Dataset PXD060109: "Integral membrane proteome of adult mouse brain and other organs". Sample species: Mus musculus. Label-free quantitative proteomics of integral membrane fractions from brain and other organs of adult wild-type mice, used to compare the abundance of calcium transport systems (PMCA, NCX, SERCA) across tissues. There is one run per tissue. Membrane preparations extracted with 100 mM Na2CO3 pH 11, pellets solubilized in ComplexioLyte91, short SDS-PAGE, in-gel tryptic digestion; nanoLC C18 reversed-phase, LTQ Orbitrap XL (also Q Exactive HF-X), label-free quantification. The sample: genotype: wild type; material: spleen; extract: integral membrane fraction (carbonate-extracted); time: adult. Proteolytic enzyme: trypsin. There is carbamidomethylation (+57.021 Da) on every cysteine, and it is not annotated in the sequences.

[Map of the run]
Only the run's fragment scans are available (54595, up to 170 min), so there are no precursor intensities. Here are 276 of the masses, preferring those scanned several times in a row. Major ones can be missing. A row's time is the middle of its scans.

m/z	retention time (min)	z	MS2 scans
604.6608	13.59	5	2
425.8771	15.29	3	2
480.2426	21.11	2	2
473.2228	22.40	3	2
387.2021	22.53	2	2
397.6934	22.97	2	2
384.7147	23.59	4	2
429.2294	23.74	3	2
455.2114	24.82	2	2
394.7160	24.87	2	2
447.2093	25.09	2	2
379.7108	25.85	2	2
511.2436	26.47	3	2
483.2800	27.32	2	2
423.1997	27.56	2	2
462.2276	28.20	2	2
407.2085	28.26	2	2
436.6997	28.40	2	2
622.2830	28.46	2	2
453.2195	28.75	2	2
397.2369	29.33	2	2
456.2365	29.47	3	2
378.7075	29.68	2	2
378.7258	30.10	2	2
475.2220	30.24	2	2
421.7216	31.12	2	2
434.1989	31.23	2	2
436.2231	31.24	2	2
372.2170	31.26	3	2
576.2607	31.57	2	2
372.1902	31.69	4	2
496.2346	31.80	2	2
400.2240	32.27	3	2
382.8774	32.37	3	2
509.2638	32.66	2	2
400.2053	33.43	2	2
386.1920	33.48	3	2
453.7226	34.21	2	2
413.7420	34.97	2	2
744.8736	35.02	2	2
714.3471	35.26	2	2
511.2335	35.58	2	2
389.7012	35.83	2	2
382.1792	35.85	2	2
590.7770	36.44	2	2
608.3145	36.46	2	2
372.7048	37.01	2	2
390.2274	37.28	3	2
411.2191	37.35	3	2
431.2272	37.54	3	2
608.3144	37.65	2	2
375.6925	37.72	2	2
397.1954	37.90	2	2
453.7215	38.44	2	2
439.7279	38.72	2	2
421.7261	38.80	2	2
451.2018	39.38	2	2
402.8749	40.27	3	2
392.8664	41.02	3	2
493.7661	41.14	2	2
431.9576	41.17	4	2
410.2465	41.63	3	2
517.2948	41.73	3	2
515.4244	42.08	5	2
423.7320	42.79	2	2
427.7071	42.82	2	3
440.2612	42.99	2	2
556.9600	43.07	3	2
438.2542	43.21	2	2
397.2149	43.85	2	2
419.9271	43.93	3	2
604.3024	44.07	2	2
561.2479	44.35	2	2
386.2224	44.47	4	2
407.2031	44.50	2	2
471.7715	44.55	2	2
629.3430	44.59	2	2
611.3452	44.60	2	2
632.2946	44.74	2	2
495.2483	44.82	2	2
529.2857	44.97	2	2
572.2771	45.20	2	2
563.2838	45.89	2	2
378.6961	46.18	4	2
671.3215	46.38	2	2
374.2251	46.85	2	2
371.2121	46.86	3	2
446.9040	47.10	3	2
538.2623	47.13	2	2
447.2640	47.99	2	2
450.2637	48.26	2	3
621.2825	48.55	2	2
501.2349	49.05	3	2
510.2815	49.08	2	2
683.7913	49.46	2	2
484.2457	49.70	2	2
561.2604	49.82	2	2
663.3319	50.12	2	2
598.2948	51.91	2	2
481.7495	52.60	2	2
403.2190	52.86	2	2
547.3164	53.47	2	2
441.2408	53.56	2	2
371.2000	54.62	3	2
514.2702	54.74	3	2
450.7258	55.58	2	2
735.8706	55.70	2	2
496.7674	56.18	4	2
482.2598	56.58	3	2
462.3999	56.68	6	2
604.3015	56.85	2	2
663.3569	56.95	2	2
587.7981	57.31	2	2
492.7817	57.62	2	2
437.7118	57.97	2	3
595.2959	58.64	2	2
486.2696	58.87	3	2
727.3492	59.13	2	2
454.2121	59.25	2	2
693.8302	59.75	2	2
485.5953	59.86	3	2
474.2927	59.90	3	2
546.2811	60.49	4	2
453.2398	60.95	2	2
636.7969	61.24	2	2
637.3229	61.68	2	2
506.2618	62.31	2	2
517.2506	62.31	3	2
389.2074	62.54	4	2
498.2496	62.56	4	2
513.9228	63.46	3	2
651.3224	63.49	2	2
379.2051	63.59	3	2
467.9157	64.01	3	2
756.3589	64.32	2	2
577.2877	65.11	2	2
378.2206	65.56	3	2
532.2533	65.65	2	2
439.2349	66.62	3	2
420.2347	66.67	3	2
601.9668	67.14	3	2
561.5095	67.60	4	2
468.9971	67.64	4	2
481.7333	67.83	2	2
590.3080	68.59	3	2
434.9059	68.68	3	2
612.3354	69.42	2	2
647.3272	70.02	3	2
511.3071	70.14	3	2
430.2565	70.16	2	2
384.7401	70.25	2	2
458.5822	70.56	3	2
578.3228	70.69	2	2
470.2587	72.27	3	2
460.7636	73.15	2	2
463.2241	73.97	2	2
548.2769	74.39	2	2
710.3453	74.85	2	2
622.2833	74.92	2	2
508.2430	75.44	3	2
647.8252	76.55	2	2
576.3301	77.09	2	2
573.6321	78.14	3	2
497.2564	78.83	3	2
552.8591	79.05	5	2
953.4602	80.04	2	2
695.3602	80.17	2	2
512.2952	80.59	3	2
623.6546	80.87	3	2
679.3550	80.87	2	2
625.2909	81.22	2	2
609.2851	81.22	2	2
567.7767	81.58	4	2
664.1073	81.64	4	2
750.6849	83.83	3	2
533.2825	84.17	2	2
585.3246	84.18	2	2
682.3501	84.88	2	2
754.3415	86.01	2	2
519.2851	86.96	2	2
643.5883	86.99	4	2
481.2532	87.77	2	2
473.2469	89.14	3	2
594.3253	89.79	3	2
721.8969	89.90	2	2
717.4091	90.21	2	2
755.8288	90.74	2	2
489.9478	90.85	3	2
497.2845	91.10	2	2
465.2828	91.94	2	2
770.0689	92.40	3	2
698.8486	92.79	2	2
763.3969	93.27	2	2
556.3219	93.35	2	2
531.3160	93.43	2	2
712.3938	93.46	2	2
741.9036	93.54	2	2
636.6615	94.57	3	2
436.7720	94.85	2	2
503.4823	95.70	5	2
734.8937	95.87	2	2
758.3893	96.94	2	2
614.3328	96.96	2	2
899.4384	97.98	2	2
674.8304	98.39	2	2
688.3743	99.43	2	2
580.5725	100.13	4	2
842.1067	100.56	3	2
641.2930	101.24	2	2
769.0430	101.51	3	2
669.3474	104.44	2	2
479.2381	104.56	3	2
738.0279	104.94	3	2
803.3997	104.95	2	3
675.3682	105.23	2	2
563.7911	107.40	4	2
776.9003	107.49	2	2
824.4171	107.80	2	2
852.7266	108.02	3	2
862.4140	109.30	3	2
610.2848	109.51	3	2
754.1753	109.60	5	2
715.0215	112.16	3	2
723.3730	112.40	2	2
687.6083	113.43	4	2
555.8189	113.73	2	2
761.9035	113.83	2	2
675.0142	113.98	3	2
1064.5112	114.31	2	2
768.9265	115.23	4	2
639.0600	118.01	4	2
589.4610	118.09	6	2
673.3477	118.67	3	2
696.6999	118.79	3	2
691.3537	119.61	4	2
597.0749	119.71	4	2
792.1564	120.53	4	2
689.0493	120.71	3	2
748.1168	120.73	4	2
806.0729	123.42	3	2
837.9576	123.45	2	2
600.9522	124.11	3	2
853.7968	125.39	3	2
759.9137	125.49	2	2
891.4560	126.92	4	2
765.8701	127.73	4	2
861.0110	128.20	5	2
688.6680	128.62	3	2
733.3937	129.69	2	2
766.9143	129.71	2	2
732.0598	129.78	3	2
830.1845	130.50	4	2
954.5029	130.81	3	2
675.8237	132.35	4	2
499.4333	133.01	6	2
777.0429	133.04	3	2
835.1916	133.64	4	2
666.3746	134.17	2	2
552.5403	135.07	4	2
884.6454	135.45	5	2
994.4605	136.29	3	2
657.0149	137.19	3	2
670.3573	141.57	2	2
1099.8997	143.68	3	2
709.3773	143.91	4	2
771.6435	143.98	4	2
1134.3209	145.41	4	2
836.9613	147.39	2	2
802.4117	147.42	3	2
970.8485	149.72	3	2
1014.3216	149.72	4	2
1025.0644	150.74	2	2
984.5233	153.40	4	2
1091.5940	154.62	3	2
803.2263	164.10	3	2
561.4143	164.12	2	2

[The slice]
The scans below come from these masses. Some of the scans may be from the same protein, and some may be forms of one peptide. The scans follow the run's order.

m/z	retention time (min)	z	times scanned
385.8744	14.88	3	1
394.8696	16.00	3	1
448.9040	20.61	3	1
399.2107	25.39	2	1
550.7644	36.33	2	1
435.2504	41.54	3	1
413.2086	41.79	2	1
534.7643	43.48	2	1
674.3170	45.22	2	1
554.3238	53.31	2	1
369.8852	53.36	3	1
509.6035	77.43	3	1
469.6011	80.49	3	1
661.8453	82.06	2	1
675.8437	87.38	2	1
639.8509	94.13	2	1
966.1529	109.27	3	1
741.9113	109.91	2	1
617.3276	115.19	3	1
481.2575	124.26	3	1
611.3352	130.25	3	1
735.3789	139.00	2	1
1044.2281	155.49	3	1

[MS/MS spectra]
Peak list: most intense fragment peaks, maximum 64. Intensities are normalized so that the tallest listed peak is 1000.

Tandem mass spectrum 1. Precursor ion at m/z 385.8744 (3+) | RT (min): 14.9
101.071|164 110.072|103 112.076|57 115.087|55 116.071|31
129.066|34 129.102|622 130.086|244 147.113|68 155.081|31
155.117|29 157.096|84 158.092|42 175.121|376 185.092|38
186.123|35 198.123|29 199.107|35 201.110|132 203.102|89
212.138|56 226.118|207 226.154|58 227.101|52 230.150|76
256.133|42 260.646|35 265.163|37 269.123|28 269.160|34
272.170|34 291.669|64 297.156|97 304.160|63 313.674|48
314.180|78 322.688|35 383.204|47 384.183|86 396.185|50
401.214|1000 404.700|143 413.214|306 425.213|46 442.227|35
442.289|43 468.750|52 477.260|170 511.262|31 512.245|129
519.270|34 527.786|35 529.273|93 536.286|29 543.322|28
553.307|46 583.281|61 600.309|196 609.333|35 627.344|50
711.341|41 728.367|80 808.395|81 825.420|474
Ions assigned:
  175.121 y1
  304.160 y2
  401.214 y3
  201.110 y3++
  529.273 y4
  600.309 y5
  728.367 y6
  825.420 y7
  413.214 y7++
  477.260 y8++
  527.786 y9++
  203.102 b2
  627.344 b6
  314.180 b6++
  158.092 y1-NH3
  383.204 y3-H2O
  384.183 y3-NH3
  511.262 y4-H2O
  512.245 y4-NH3
  256.133 y4-H2O++
  583.281 y5-NH3
  711.341 y6-NH3
  808.395 y7-NH3
  404.700 y7-NH3++
  468.750 y8-NH3++
  519.270 y9-NH3++
  185.092 b2-H2O
  157.096 b3-H2O++
  609.333 b6-H2O
  198.123 internal-PQ-CO
  199.107 internal-PE-CO
  212.138 internal-TK-H2O
  226.118 internal-PQ
  226.154 internal-KP
  227.101 internal-PE
  230.150 internal-TK
  297.156 internal-PQA
  425.213 internal-PQAQ
  101.071 imm(Q)
Best hit: TTKPQAQPER - almost certain
From: Ferrochelatase, mitochondrial (Fech, P22315)

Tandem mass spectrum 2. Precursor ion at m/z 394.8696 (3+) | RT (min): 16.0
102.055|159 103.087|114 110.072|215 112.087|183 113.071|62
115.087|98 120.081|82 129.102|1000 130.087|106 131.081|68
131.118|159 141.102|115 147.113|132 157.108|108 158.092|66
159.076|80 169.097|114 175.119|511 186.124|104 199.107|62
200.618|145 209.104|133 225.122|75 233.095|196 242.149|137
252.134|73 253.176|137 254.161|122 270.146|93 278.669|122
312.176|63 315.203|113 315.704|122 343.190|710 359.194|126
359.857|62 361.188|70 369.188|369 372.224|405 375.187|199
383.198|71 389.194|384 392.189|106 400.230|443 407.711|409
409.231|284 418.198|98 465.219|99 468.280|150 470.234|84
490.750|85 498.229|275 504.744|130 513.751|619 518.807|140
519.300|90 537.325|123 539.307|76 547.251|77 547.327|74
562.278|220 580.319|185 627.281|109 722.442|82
Ions assigned:
  175.119 y1
  400.230 y3
  200.618 y3++
  278.669 y4++
  343.190 y5++
  407.711 y6++
  513.751 y8++
  254.161 b2
  369.188 b3
  498.229 b4
  392.189 b6++
  504.744 b8++
  157.108 y1-H2O
  158.092 y1-NH3
  539.307 y4-NH3
  470.234 a4
  389.194 parent-NH3+++
  102.055 imm(E)
  112.087 imm(R-NH3)
Best hit: RPDEERPQR - almost certain
From: RAS protein activator like-3 (Rasal3, Q8C2K5)

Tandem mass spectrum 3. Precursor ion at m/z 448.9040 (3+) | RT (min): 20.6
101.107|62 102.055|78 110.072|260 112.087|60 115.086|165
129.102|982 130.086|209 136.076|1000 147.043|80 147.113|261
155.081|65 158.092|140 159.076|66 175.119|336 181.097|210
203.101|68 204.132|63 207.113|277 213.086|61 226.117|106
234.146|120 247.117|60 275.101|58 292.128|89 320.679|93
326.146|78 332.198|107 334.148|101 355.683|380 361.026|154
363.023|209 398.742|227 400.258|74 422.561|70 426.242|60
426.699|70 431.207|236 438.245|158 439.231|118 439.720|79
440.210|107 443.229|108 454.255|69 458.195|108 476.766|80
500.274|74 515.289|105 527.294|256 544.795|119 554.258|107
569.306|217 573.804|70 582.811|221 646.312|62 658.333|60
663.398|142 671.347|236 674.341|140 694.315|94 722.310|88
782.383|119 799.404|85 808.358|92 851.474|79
Ions assigned:
  147.113 y1
  204.132 y2
  400.258 y4
  851.474 y8
  426.242 y8++
  476.766 y9++
  527.294 y10++
  292.128 b2
  129.102 y1-H2O
  130.086 y1-NH3
  582.811 y11-NH3++
  275.101 b2-NH3
  443.229 parent-NH3+++
  101.107 imm(K)
  110.072 imm(H)
  112.087 imm(R-NH3)
  136.076 imm(Y)
Best hit: YQTTGTHRPVGK - almost certain
From: RAS protein activator like-3 (Rasal3, Q8C2K5)

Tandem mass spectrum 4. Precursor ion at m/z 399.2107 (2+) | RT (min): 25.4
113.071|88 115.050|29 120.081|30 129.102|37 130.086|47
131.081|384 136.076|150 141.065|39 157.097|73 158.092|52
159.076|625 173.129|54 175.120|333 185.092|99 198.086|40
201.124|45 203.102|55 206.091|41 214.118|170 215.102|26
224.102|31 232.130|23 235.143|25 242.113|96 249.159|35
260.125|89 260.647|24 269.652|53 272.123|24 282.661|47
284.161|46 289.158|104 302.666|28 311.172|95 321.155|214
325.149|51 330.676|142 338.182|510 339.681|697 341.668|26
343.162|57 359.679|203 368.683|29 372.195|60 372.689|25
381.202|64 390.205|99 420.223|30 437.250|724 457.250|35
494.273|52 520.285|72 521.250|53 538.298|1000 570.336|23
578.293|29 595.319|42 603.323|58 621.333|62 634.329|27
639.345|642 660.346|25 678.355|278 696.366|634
Ions assigned:
  175.120 y1
  338.182 y2
  437.250 y3
  538.298 y4
  269.652 y4++
  639.345 y5
  696.366 y6
  159.076 b2
  260.125 b3
  158.092 y1-NH3
  321.155 y2-NH3
  420.223 y3-NH3
  520.285 y4-H2O
  260.647 y4-H2O++
  621.333 y5-H2O
  311.172 y5-H2O++
  678.355 y6-H2O
  339.681 y6-H2O++
  141.065 b2-H2O
  242.113 b3-H2O
  343.162 b4-H2O
  131.081 a2
  232.130 a3
  390.205 parent-H2O++
  173.129 internal-TV-CO
  185.092 internal-TT-H2O
  201.124 internal-TV
  203.102 internal-TT
  136.076 imm(Y)
Best hit: TGTTVYR - almost certain
From: Platelet glycoprotein 4 (Cd36, Q08857)

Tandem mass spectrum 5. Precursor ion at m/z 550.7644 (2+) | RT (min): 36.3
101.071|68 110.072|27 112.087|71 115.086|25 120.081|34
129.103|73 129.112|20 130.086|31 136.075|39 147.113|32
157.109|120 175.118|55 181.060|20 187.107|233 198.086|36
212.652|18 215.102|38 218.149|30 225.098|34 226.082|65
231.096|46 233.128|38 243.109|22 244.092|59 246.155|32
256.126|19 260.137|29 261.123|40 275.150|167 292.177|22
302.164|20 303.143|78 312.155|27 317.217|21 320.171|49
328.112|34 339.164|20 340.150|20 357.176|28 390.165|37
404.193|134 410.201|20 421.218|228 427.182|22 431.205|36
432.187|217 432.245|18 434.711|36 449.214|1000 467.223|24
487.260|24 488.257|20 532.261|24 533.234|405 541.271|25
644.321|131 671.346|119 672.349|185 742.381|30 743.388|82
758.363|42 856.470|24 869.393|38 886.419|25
Ions assigned:
  147.113 y1
  218.149 y2
  317.217 y3
  432.245 y4
  644.321 y6
  758.363 y7
  886.419 y8
  215.102 b2
  129.103 y1-H2O
  130.086 y1-NH3
  869.393 y8-NH3
  434.711 y8-H2O++
  187.107 a2
  101.071 imm(Q)
Best hit: DVQNPDDVAK - highly likely
From: Platelet glycoprotein 4 (Cd36, Q08857)

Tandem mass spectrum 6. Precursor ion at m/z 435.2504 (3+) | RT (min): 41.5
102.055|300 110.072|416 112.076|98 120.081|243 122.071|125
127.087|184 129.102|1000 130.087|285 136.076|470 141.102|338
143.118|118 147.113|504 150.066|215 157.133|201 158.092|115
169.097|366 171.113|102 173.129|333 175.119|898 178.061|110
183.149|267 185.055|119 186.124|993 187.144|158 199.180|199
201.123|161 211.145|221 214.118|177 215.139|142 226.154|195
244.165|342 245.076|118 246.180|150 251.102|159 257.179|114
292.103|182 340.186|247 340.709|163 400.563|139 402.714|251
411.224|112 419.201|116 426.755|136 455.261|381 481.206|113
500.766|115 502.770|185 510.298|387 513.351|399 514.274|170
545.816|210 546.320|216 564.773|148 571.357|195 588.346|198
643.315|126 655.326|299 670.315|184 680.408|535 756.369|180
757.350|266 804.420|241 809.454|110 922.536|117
Ions assigned:
  147.113 y1
  244.165 y2
  455.261 y4
  680.408 y6
  340.709 y6++
  809.454 y7
  922.536 y8
  510.298 y9++
  545.816 y10++
  214.118 b2
  129.102 y1-H2O
  130.087 y1-NH3
  226.154 y2-H2O
  186.124 a2
  340.186 internal-PLE
  411.224 internal-APLE
  102.055 imm(E)
  546.320 y10++ isotope
Best hit: NVAPLEPKPNPK - almost certain
From: RAS protein activator like-3 (Rasal3, Q8C2K5)

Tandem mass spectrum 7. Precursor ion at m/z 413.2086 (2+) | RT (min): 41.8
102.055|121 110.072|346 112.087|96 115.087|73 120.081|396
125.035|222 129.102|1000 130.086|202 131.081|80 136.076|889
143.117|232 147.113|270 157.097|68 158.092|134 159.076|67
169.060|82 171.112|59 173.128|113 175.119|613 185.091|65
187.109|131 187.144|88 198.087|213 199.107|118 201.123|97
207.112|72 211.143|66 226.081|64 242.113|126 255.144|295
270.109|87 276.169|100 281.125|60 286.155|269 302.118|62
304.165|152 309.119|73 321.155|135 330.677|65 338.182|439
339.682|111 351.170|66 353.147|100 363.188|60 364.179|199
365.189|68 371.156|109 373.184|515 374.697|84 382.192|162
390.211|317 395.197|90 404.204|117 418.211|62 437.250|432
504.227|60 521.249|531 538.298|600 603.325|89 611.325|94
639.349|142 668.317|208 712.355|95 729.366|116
Against scan 4, the neutral mass is about 28.00 Da heavier. The peaks in common include scan 4's y1, y2, y3, y4 and y5.
Ions assigned:
  175.119 y1
  338.182 y2
  437.250 y3
  538.298 y4
  639.349 y5
  158.092 y1-NH3
  321.155 y2-NH3
  339.682 y6-H2O++
  169.060 b2-H2O
  270.109 b3-H2O
  371.156 b4-H2O
  102.055 a1
  159.076 a2
  404.204 parent-H2O++
  112.087 imm(R-NH3)
  136.076 imm(Y)
Best hit: [Formyl]-TGTTVYR - highly likely
From: Platelet glycoprotein 4 (Cd36, Q08857)

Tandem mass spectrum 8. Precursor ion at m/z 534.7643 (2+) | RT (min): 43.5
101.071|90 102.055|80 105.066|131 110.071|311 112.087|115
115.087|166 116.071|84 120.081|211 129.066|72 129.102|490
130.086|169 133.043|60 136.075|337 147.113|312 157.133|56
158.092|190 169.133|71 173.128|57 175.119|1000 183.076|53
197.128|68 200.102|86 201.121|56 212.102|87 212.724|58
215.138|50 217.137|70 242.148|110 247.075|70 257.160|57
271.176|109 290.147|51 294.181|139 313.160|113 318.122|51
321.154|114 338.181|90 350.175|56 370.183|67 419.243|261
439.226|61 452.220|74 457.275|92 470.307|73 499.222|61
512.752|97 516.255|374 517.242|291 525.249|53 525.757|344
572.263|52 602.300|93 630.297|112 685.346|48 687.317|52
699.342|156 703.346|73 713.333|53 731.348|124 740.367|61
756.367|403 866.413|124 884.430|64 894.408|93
Ions assigned:
  175.119 y1
  338.181 y2
  439.226 y3
  602.300 y4
  699.342 y5
  350.175 y5++
  756.367 y6
  313.160 b2
  370.183 b3
  630.297 b5
  731.348 b6
  894.408 b7
  158.092 y1-NH3
  321.154 y2-NH3
  713.333 b6-H2O
  129.066 a1
  703.346 a6
  866.413 a7
  525.757 parent-H2O++
  101.071 imm(Q)
  112.087 imm(R-NH3)
  136.075 imm(Y)
Best hit: [Formyl]-QRGPYTYR - highly likely
From: Platelet glycoprotein 4 (Cd36, Q08857)

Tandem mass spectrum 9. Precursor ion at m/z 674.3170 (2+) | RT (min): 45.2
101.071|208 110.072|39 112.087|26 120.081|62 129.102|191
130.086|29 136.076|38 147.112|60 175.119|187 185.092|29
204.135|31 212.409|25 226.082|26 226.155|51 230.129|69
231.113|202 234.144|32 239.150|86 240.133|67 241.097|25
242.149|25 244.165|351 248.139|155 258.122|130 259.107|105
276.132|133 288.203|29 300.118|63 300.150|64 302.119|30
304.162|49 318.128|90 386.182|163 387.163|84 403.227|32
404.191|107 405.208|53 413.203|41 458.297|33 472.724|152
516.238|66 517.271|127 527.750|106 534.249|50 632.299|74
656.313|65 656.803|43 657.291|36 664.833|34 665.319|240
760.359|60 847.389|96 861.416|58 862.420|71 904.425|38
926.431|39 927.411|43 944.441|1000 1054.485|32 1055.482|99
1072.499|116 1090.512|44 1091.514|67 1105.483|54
Ions assigned:
  175.119 y1
  304.162 y2
  403.227 y3
  517.271 y4
  632.299 y5
  760.359 y6
  847.389 y7
  944.441 y8
  472.724 y8++
  1072.499 y9
  276.132 b2
  404.191 b3
  926.431 y8-H2O
  1054.485 y9-H2O
  1055.482 y9-NH3
  527.750 y9-H2O++
  258.122 b2-H2O
  259.107 b2-NH3
  386.182 b3-H2O
  387.163 b3-NH3
  101.071 a1
  248.139 a2
  185.092 internal-PS
  112.087 imm(R-NH3)
  120.081 imm(F)
Best hit: QFQPSQDNVER - almost certain
From: RAS protein activator like-3 (Rasal3, Q8C2K5)

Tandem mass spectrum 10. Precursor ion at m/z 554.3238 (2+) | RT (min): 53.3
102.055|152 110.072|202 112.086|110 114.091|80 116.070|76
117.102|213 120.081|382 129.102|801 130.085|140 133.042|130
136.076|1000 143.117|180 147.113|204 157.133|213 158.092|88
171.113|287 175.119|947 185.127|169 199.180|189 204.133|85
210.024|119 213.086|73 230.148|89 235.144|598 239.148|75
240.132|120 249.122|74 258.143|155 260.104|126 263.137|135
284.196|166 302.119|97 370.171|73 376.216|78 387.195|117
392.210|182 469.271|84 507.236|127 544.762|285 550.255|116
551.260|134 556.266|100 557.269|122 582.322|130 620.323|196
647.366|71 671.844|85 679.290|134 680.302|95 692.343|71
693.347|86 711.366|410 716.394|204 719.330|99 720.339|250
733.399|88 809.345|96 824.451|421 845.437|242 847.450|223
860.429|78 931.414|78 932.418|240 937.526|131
Ions assigned:
  147.113 y1
  204.133 y2
  582.322 y5
  711.366 y6
  824.451 y7
  937.526 y8
  469.271 y8++
  171.113 b2
  284.196 b3
  129.102 y1-H2O
  130.085 y1-NH3
  143.117 a2
  102.055 imm(E)
  136.076 imm(Y)
Best hit: VAIIESYKGK - almost certain
From: Platelet glycoprotein 4 (Cd36, Q08857)
Probable co-eluting peptide: VCNLIDSGTK, 2+, precursor 553.78. Ions: b2 260.104, y4 392.210, y5 507.236, y6 620.323, y8 847.450

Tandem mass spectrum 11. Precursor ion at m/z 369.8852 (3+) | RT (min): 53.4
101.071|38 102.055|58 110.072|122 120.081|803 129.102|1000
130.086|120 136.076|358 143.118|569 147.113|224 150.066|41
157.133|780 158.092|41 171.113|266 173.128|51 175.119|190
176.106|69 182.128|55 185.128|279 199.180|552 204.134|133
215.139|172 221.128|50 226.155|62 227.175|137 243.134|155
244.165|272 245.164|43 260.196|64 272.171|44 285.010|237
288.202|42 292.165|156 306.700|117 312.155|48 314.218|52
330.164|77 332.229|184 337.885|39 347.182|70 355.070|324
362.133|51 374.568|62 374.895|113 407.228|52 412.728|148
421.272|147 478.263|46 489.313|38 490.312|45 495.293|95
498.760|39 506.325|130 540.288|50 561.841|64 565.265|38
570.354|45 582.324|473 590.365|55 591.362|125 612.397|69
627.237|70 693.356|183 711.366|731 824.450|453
The same neutral mass as scan 10, at another charge and at about the same time. Shared peaks include scan 10's b2, y1, y2, y5, y6 and y7.
Ions assigned:
  147.113 y1
  204.134 y2
  332.229 y3
  495.293 y4
  582.324 y5
  711.366 y6
  824.450 y7
  412.728 y7++
  171.113 b2
  129.102 y1-H2O
  130.086 y1-NH3
  314.218 y3-H2O
  478.263 y4-NH3
  693.356 y6-H2O
  347.182 y6-H2O++
  143.118 a2
  312.155 internal-IES-H2O
  330.164 internal-IES
  102.055 imm(E)
  136.076 imm(Y)
Best hit: VAIIESYKGK - almost certain
From: Platelet glycoprotein 4 (Cd36, Q08857)

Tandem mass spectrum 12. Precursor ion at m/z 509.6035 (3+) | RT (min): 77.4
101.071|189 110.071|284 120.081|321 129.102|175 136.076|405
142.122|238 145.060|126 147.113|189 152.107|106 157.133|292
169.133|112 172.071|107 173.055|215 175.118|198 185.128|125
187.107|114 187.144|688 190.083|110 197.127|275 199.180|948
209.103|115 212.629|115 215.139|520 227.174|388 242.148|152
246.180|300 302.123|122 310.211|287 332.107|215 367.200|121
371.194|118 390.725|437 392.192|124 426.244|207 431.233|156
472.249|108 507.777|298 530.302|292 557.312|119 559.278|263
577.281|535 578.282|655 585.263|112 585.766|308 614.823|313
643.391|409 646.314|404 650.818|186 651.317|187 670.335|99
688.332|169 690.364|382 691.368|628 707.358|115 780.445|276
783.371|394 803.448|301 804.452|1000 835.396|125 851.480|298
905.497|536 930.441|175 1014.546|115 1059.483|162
Ions assigned:
  175.118 y1
  472.249 y4
  559.278 y5
  646.314 y6
  783.371 y7
  392.192 y7++
  930.441 y8
  1059.483 y9
  650.818 y11++
  707.358 y12++
  227.174 b2
  585.263 y10-H2O++
  585.766 y10-NH3++
  199.180 a2
  371.194 internal-IQE
  101.071 imm(Q)
  110.071 imm(H)
  120.081 imm(F)
  651.317 y11++ isotope
Best hit: LLIQEFHSSPAER - almost certain
From: Transmembrane protein 143 (Tmem143, Q8VD26)
Probable co-eluting peptide: DGQDVYAHLVQQR, 3+, precursor 510.25. Ions: b2 173.055, y3 431.233, y4 530.302, y5 643.391, y6 780.445, y7 851.480, y8 1014.546

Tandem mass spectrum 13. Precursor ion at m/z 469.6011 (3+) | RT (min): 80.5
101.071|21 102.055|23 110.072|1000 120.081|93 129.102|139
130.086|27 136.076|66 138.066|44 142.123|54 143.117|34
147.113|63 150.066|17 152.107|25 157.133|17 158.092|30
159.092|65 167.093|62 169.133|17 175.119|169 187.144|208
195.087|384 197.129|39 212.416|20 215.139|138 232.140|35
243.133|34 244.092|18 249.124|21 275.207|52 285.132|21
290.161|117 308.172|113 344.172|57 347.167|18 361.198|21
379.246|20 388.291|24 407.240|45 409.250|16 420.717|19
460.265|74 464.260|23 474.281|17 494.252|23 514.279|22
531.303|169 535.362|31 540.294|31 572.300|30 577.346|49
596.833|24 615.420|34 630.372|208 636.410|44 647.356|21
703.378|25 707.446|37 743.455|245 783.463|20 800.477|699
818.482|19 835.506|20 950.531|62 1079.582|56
Ions assigned:
  147.113 y1
  275.207 y2
  388.291 y3
  535.362 y4
  636.410 y5
  707.446 y6
  835.506 y7
  950.531 y8
  1079.582 y9
  540.294 y9++
  596.833 y10++
  647.356 y11++
  215.139 b2
  572.300 b5
  129.102 y1-H2O
  130.086 y1-NH3
  818.482 y7-NH3
  409.250 y7-H2O++
  197.129 b2-H2O
  187.144 a2
  101.071 imm(Q)
  102.055 imm(E)
  120.081 imm(F)
Best hit: LTLEDQATFIKK - almost certain
From: Dystroglycan 1 (Dag1, Q62165)
Probable co-eluting peptide: HGLVGLWR, 2+, precursor 469.27. Ions: y1 175.119, b2 195.087, b3 308.172, y2 361.198, b4 407.240, b5 464.260, y3 474.281, y4 531.303, b6 577.346, y5 630.372, y6 743.455, y7 800.477

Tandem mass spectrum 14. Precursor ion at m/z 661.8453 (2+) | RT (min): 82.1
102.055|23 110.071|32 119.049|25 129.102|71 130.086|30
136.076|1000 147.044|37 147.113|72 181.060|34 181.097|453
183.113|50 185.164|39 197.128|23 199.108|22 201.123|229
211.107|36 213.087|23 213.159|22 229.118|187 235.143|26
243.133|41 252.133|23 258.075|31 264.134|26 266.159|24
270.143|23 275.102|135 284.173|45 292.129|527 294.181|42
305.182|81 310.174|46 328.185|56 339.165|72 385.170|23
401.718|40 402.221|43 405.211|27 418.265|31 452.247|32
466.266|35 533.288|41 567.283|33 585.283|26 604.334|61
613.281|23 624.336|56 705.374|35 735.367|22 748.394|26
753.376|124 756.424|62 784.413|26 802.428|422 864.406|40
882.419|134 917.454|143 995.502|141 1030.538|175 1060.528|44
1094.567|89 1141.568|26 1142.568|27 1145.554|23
Ions assigned:
  147.113 y1
  294.181 y2
  466.266 y4
  624.336 y6
  753.376 y7
  882.419 y8
  995.502 y9
  1094.567 y10
  229.118 b2
  328.185 b3
  129.102 y1-H2O
  130.086 y1-NH3
  735.367 y7-H2O
  864.406 y8-H2O
  211.107 b2-H2O
  310.174 b3-H2O
  102.055 a1
  201.123 a2
Best hit: EVVLEEGTTAFK - almost certain
From: Platelet glycoprotein 4 (Cd36, Q08857)

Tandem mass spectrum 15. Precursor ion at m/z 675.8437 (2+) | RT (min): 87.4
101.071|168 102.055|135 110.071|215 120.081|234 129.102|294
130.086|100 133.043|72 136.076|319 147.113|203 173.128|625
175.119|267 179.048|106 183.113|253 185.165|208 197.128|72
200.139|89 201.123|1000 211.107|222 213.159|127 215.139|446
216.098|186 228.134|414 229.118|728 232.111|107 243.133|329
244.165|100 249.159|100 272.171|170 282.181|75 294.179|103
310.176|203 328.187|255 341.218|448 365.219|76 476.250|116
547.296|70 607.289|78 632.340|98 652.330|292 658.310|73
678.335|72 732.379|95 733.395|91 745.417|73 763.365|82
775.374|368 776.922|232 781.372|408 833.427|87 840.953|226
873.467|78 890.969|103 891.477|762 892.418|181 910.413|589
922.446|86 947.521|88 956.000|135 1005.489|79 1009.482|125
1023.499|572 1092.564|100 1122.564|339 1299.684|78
Against scan 14, this peptide measures about 28.00 Da heavier. Recurring here: scan 14's b2, b3, y1 and y2. Moved by the same mass: that scan's y6 to 652.330, y7 to 781.372, y8 to 910.413, y9 to 1023.499, y10 to 1122.564.
Ions assigned:
  147.113 y1
  294.179 y2
  365.219 y3
  652.330 y6
  781.372 y7
  910.413 y8
  1023.499 y9
  1122.564 y10
  229.118 b2
  328.187 b3
  129.102 y1-H2O
  130.086 y1-NH3
  476.250 y4-H2O
  763.365 y7-H2O
  1005.489 y9-H2O
  211.107 b2-H2O
  310.176 b3-H2O
  102.055 a1
  201.123 a2
  185.165 internal-VL-CO
  213.159 internal-VL
  215.139 internal-LE-CO
  243.133 internal-LE
  120.081 imm(F)
Best hit: EVVLEEGTT[Formyl]AFK - more likely than not or EVVLEEGT[Formyl]TAFK - less likely
Same sequence; the site is what is uncertain.
From: Platelet glycoprotein 4 (Cd36, Q08857)

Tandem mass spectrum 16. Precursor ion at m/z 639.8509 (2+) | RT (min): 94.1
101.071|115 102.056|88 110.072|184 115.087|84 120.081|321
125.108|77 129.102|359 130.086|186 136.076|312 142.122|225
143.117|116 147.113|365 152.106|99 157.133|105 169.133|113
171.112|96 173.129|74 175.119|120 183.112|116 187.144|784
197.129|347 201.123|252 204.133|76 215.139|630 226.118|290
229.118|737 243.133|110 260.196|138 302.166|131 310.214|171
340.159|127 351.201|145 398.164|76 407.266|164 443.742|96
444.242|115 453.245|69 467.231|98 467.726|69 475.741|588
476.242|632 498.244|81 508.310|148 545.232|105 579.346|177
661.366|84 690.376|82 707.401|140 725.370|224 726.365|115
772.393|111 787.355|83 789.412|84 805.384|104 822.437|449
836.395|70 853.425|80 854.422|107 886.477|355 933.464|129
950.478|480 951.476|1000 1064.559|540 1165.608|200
Relative to scan 13, the neutral mass is about 128.09 Da lighter. Recurring here: scan 13's b2 and y1. Moved by the same mass: that scan's y3 to 260.196 (y2 here), y4 to 407.266 (y3 here), y5 to 508.310 (y4 here), y6 to 579.346 (y5 here), y7 to 707.401 (y6 here).
Ions assigned:
  147.113 y1
  260.196 y2
  407.266 y3
  508.310 y4
  579.346 y5
  707.401 y6
  822.437 y7
  951.476 y8
  476.242 y8++
  1064.559 y9
  1165.608 y10
  215.139 b2
  129.102 y1-H2O
  130.086 y1-NH3
  690.376 y6-NH3
  933.464 y8-H2O
  467.231 y8-H2O++
  467.726 y8-NH3++
  197.129 b2-H2O
  310.214 b3-H2O
  854.422 b8-H2O
  187.144 a2
  243.133 internal-LE
  101.071 imm(Q)
  102.056 imm(E)
  120.081 imm(F)
Best hit: LTLEDQATFIK - almost certain
From: Dystroglycan 1 (Dag1, Q62165)

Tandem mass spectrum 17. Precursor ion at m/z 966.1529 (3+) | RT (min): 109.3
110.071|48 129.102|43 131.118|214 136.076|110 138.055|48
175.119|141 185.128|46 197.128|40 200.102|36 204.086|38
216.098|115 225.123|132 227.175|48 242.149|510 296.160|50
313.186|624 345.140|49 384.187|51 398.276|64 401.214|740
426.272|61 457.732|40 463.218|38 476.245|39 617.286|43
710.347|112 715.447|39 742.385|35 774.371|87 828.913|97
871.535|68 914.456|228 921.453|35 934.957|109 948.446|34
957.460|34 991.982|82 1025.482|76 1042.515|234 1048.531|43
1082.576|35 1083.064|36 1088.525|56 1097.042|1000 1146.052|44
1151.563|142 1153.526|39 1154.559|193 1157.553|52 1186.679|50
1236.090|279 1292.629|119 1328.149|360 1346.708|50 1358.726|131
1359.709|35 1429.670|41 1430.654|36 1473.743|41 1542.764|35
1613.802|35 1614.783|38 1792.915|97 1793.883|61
Ions assigned:
  175.119 y1
  401.214 y3
  617.286 y5
  914.456 y8
  457.732 y8++
  1042.515 y9
  1157.553 y10
  828.913 y14++
  934.957 y16++
  1097.042 y19++
  1154.559 y20++
  1236.090 y21++
  1292.629 y22++
  1328.149 y23++
  242.149 b2
  313.186 b3
  426.272 b4
  384.187 y3-NH3
  1025.482 y9-NH3
  1088.525 y19-NH3++
  1146.052 y20-NH3++
  225.123 b2-NH3
  296.160 b3-NH3
  398.276 a4
  185.128 internal-AL
  200.102 internal-QA
  463.218 internal-ALYD
  136.076 imm(Y)
Best hit: LQALYDPINPDRETLDQPSLTDPER - more likely than not or IQALYDPINPDRETLDQPSLTDPER - less likely
I/L variants: identical fragment masses.
From: Transmembrane protein 143 (Tmem143, Q8VD26)

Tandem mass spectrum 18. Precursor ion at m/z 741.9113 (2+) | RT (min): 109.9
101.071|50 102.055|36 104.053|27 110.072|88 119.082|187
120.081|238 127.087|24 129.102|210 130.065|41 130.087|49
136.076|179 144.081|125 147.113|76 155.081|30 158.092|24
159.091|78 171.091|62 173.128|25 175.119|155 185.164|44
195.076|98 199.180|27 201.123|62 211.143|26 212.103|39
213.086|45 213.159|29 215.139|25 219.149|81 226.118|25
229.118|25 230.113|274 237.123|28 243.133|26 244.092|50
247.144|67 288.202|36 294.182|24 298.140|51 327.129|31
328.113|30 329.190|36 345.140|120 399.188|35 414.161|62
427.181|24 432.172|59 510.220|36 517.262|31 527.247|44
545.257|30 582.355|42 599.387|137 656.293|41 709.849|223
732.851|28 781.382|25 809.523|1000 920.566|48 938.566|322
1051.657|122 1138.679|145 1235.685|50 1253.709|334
Ions assigned:
  175.119 y1
  288.202 y2
  599.387 y5
  809.523 y7
  938.566 y8
  1051.657 y9
  1138.679 y10
  1253.709 y11
  230.113 b2
  345.140 b3
  432.172 b4
  545.257 b5
  158.092 y1-NH3
  582.355 y5-NH3
  212.103 b2-H2O
  213.086 b2-NH3
  327.129 b3-H2O
  328.113 b3-NH3
  414.161 b4-H2O
  527.247 b5-H2O
  656.293 b6-H2O
  517.262 a5
  173.128 internal-SL-CO
  201.123 internal-SL
  211.143 internal-PL
  215.139 internal-TI
  243.133 internal-LE
  244.092 internal-QD
  101.071 imm(Q)
  102.055 imm(E)
Best hit: TQDSLEPLPTILR - almost certain
From: RAS protein activator like-3 (Rasal3, Q8C2K5)

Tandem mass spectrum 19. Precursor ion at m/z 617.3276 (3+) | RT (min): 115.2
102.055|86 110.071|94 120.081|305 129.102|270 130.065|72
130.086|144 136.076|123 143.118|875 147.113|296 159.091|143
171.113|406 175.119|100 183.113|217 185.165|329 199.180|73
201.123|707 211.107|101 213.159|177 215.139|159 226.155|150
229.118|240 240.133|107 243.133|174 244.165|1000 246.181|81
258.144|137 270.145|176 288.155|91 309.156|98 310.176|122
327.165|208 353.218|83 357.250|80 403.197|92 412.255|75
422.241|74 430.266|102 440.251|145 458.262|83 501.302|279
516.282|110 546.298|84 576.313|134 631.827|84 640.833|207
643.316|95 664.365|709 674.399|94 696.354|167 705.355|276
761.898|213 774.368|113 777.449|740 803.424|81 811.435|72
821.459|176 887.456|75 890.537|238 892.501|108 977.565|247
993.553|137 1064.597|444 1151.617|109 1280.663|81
Compared with scan 14, the neutral mass is about 527.28 Da heavier. The peaks in common include scan 14's b2 and y1. Moved by the same mass: scan 14's y2 to 821.459 (y6 here), y4 to 993.553 (y8 here), y6 to 1151.617 (y10 here), y7 to 1280.663 (y11 here).
Ions assigned:
  147.113 y1
  246.181 y2
  546.298 y4
  674.399 y5
  821.459 y6
  892.501 y7
  993.553 y8
  1151.617 y10
  576.313 y10++
  1280.663 y11
  640.833 y11++
  705.355 y12++
  761.898 y13++
  811.435 y14++
  229.118 b2
  129.102 y1-H2O
  130.086 y1-NH3
  631.827 y11-H2O++
  696.354 y12-H2O++
  211.107 b2-H2O
  310.176 b3-H2O
  102.055 a1
  201.123 a2
  120.081 imm(F)
  159.091 imm(W)
Best hit: EVVLEEGTTAFKNWVK - almost certain
From: Platelet glycoprotein 4 (Cd36, Q08857)
Probable co-eluting peptide: GLSSLLYGSIPK, 2+, precursor 617.86. Ions: b2 171.113, y2 244.165, b3 258.144, y3 357.250, b5 458.262, y5 501.302, y6 664.365, y7 777.449, y8 890.537, y9 977.565, y10 1064.597

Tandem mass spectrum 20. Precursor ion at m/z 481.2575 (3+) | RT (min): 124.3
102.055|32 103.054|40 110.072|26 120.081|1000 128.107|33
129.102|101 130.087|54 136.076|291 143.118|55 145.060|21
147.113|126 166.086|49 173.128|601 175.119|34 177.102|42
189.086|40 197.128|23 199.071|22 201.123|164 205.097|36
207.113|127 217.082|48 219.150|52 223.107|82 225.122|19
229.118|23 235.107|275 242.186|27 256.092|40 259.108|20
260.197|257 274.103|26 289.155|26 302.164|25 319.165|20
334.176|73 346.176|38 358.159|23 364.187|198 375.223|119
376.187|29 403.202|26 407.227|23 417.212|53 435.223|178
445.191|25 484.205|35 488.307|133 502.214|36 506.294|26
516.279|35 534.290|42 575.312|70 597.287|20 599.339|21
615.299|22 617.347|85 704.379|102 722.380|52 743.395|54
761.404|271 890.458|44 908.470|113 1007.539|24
Ions assigned:
  147.113 y1
  260.197 y2
  375.223 y3
  488.307 y4
  617.347 y5
  704.379 y6
  761.404 y7
  908.470 y8
  1007.539 y9
  201.123 b2
  364.187 b3
  435.223 b4
  534.290 b5
  129.102 y1-H2O
  130.087 y1-NH3
  242.186 y2-H2O
  599.339 y5-H2O
  743.395 y7-H2O
  890.458 y8-H2O
  346.176 b3-H2O
  417.212 b4-H2O
  516.279 b5-H2O
  173.128 a2
  407.227 a4
  506.294 a5
  145.060 internal-GS
  177.102 internal-FG-CO
  189.086 internal-SE-CO
  199.071 internal-SE-H2O
  205.097 internal-FG
  207.113 internal-YA-CO
  217.082 internal-SE
  229.118 internal-ID
  235.107 internal-YA
  256.092 internal-GSE-H2O
  274.103 internal-GSE
  334.176 internal-YAV
  358.159 internal-EID
  445.191 internal-SEID
  102.055 imm(E)
  120.081 imm(F)
  136.076 imm(Y)
Best hit: SIYAVFGSEIDLK - almost certain
From: Platelet glycoprotein 4 (Cd36, Q08857)

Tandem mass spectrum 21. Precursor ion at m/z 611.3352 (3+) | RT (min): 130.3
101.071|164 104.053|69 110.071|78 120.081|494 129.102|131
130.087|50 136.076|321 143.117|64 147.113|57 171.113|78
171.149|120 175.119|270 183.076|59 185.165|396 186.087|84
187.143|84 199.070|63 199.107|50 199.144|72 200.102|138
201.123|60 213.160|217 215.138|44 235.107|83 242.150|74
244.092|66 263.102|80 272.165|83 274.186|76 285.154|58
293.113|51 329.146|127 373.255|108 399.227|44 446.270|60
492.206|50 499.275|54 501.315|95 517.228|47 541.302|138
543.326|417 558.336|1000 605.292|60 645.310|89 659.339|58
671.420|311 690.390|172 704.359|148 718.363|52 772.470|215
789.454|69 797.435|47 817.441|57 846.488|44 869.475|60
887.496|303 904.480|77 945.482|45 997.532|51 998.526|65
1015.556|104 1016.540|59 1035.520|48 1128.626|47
Ions assigned:
  175.119 y1
  274.186 y2
  373.255 y3
  501.315 y4
  558.336 y5
  671.420 y6
  772.470 y7
  887.496 y8
  1015.556 y9
  1128.626 y10
  213.160 b2
  541.302 b5
  704.359 b6
  817.441 b7
  869.475 y8-H2O
  997.532 y9-H2O
  998.526 y9-NH3
  499.275 y9-H2O++
  185.165 a2
  789.454 a7
  143.117 internal-VA-CO
  171.113 internal-VA
  171.149 internal-VV-CO
  186.087 internal-GQ
  187.143 internal-TL-CO
  199.144 internal-VV
  200.102 internal-AQ
  215.138 internal-TL
  242.150 internal-LQ
  244.092 internal-QD
  285.154 internal-GQV
  293.113 internal-EY
  329.146 internal-AQE
  492.206 internal-AQEY
  101.071 imm(Q)
  136.076 imm(Y)
Best hit: LVAQEYLQDTLGQVVR - almost certain
From: RAS protein activator like-3 (Rasal3, Q8C2K5)

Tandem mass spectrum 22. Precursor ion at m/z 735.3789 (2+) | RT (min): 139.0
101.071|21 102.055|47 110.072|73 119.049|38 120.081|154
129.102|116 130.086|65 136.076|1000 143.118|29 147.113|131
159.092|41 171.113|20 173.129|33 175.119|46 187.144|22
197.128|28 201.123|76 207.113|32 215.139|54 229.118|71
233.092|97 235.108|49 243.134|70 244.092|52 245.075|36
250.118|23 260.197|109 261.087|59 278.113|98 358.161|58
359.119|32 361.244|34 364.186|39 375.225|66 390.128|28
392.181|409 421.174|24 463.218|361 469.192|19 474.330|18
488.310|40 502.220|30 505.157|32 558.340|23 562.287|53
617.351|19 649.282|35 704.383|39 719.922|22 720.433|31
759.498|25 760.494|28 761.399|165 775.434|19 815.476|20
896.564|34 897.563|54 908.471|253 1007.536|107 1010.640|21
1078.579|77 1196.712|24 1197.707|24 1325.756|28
Against scan 20, this peptide measures about 27.99 Da heavier. Recurring here: that scan's y2, y3, y4, y5, y6, y7, y8 and y9. Moved by the same mass: scan 20's b2 to 229.118, b3 to 392.181, b4 to 463.218, b5 to 562.287.
Ions assigned:
  147.113 y1
  260.197 y2
  375.225 y3
  488.310 y4
  617.351 y5
  704.383 y6
  761.399 y7
  908.471 y8
  1007.536 y9
  1078.579 y10
  229.118 b2
  392.181 b3
  463.218 b4
  562.287 b5
  129.102 y1-H2O
  130.086 y1-NH3
  201.123 a2
  364.186 a3
  143.118 internal-AV-CO
  171.113 internal-AV
  207.113 internal-YA-CO
  215.139 internal-EI-CO
  235.108 internal-YA
  243.134 internal-EI
  358.161 internal-EID
  421.174 internal-FGSE
  102.055 imm(E)
  120.081 imm(F)
  136.076 imm(Y)
Best hit: [Formyl]-SIYAVFGSEIDLK - highly likely
From: Platelet glycoprotein 4 (Cd36, Q08857)

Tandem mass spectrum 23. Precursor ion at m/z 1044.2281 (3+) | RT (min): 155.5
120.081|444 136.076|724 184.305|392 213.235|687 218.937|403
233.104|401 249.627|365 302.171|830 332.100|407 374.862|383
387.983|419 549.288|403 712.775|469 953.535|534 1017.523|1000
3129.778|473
Ions assigned:
  1017.523 y9
  332.100 b3
  953.535 y9-CH4SO
  120.081 imm(F)
Best hit: NCGLIAGAVIGAVLAVFGGILM[Oxidation]PVGDM[Oxidation]LIEK - about even
From: Platelet glycoprotein 4 (Cd36, Q08857), if the peptide is right

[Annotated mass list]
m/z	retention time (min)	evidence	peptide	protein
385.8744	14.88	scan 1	TTKPQAQPER	Fech
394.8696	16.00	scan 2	RPDEERPQR	Rasal3
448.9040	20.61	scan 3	YQTTGTHRPVGK	Rasal3
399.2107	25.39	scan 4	TGTTVYR	Cd36
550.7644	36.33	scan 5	DVQNPDDVAK	Cd36
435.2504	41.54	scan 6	NVAPLEPKPNPK	Rasal3
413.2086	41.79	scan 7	[Formyl]-TGTTVYR	Cd36
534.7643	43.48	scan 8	[Formyl]-QRGPYTYR	Cd36
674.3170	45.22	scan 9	QFQPSQDNVER	Rasal3
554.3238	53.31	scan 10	VAIIESYKGK	Cd36
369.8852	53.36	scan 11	VAIIESYKGK	Cd36
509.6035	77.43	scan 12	LLIQEFHSSPAER	Tmem143
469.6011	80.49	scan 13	LTLEDQATFIKK	Dag1
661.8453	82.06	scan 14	EVVLEEGTTAFK	Cd36
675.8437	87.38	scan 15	EVVLEEGTT[Formyl]AFK (site uncertain)	Cd36
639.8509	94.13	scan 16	LTLEDQATFIK	Dag1
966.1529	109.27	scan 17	LQALYDPINPDRETLDQPSLTDPER (I or L uncertain)	Tmem143
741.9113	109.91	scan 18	TQDSLEPLPTILR	Rasal3
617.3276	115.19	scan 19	EVVLEEGTTAFKNWVK	Cd36
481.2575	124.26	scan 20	SIYAVFGSEIDLK	Cd36
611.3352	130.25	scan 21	LVAQEYLQDTLGQVVR	Rasal3
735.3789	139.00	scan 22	[Formyl]-SIYAVFGSEIDLK	Cd36
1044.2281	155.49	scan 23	NCGLIAGAVIGAVLAVFGGILM[Oxidation]PVGDM[Oxidation]LIEK (uncertain)	Cd36, if the peptide is right

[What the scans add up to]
- Scans 2, 3, 6, 9, 18 and 21: 6 peptides of RAS protein activator like-3 (Rasal3, Q8C2K5). These scans cover residues 118-129, 319-329, 541-556, 748-760, 827-835 and 905-916 of its 1041 residues.
- Scans 4, 5, 7, 8, 10, 11, 14, 15, 19, 20 and 22: 7 peptides of Platelet glycoprotein 4 (Cd36, Q08857). These scans cover residues 41-63, 69-78, 87-94, 224-233 and 274-286 of its 472 residues. Scan 23 may belong here too.
- Scans 12 and 17: 2 peptides of Transmembrane protein 143 (Tmem143, Q8VD26). These scans cover residues 82-94 and 119-143 of its 458 residues.
- Scans 13 and 16: 2 peptides of Dystroglycan 1 (Dag1, Q62165). These scans cover residues 781-792 of its 893 residues.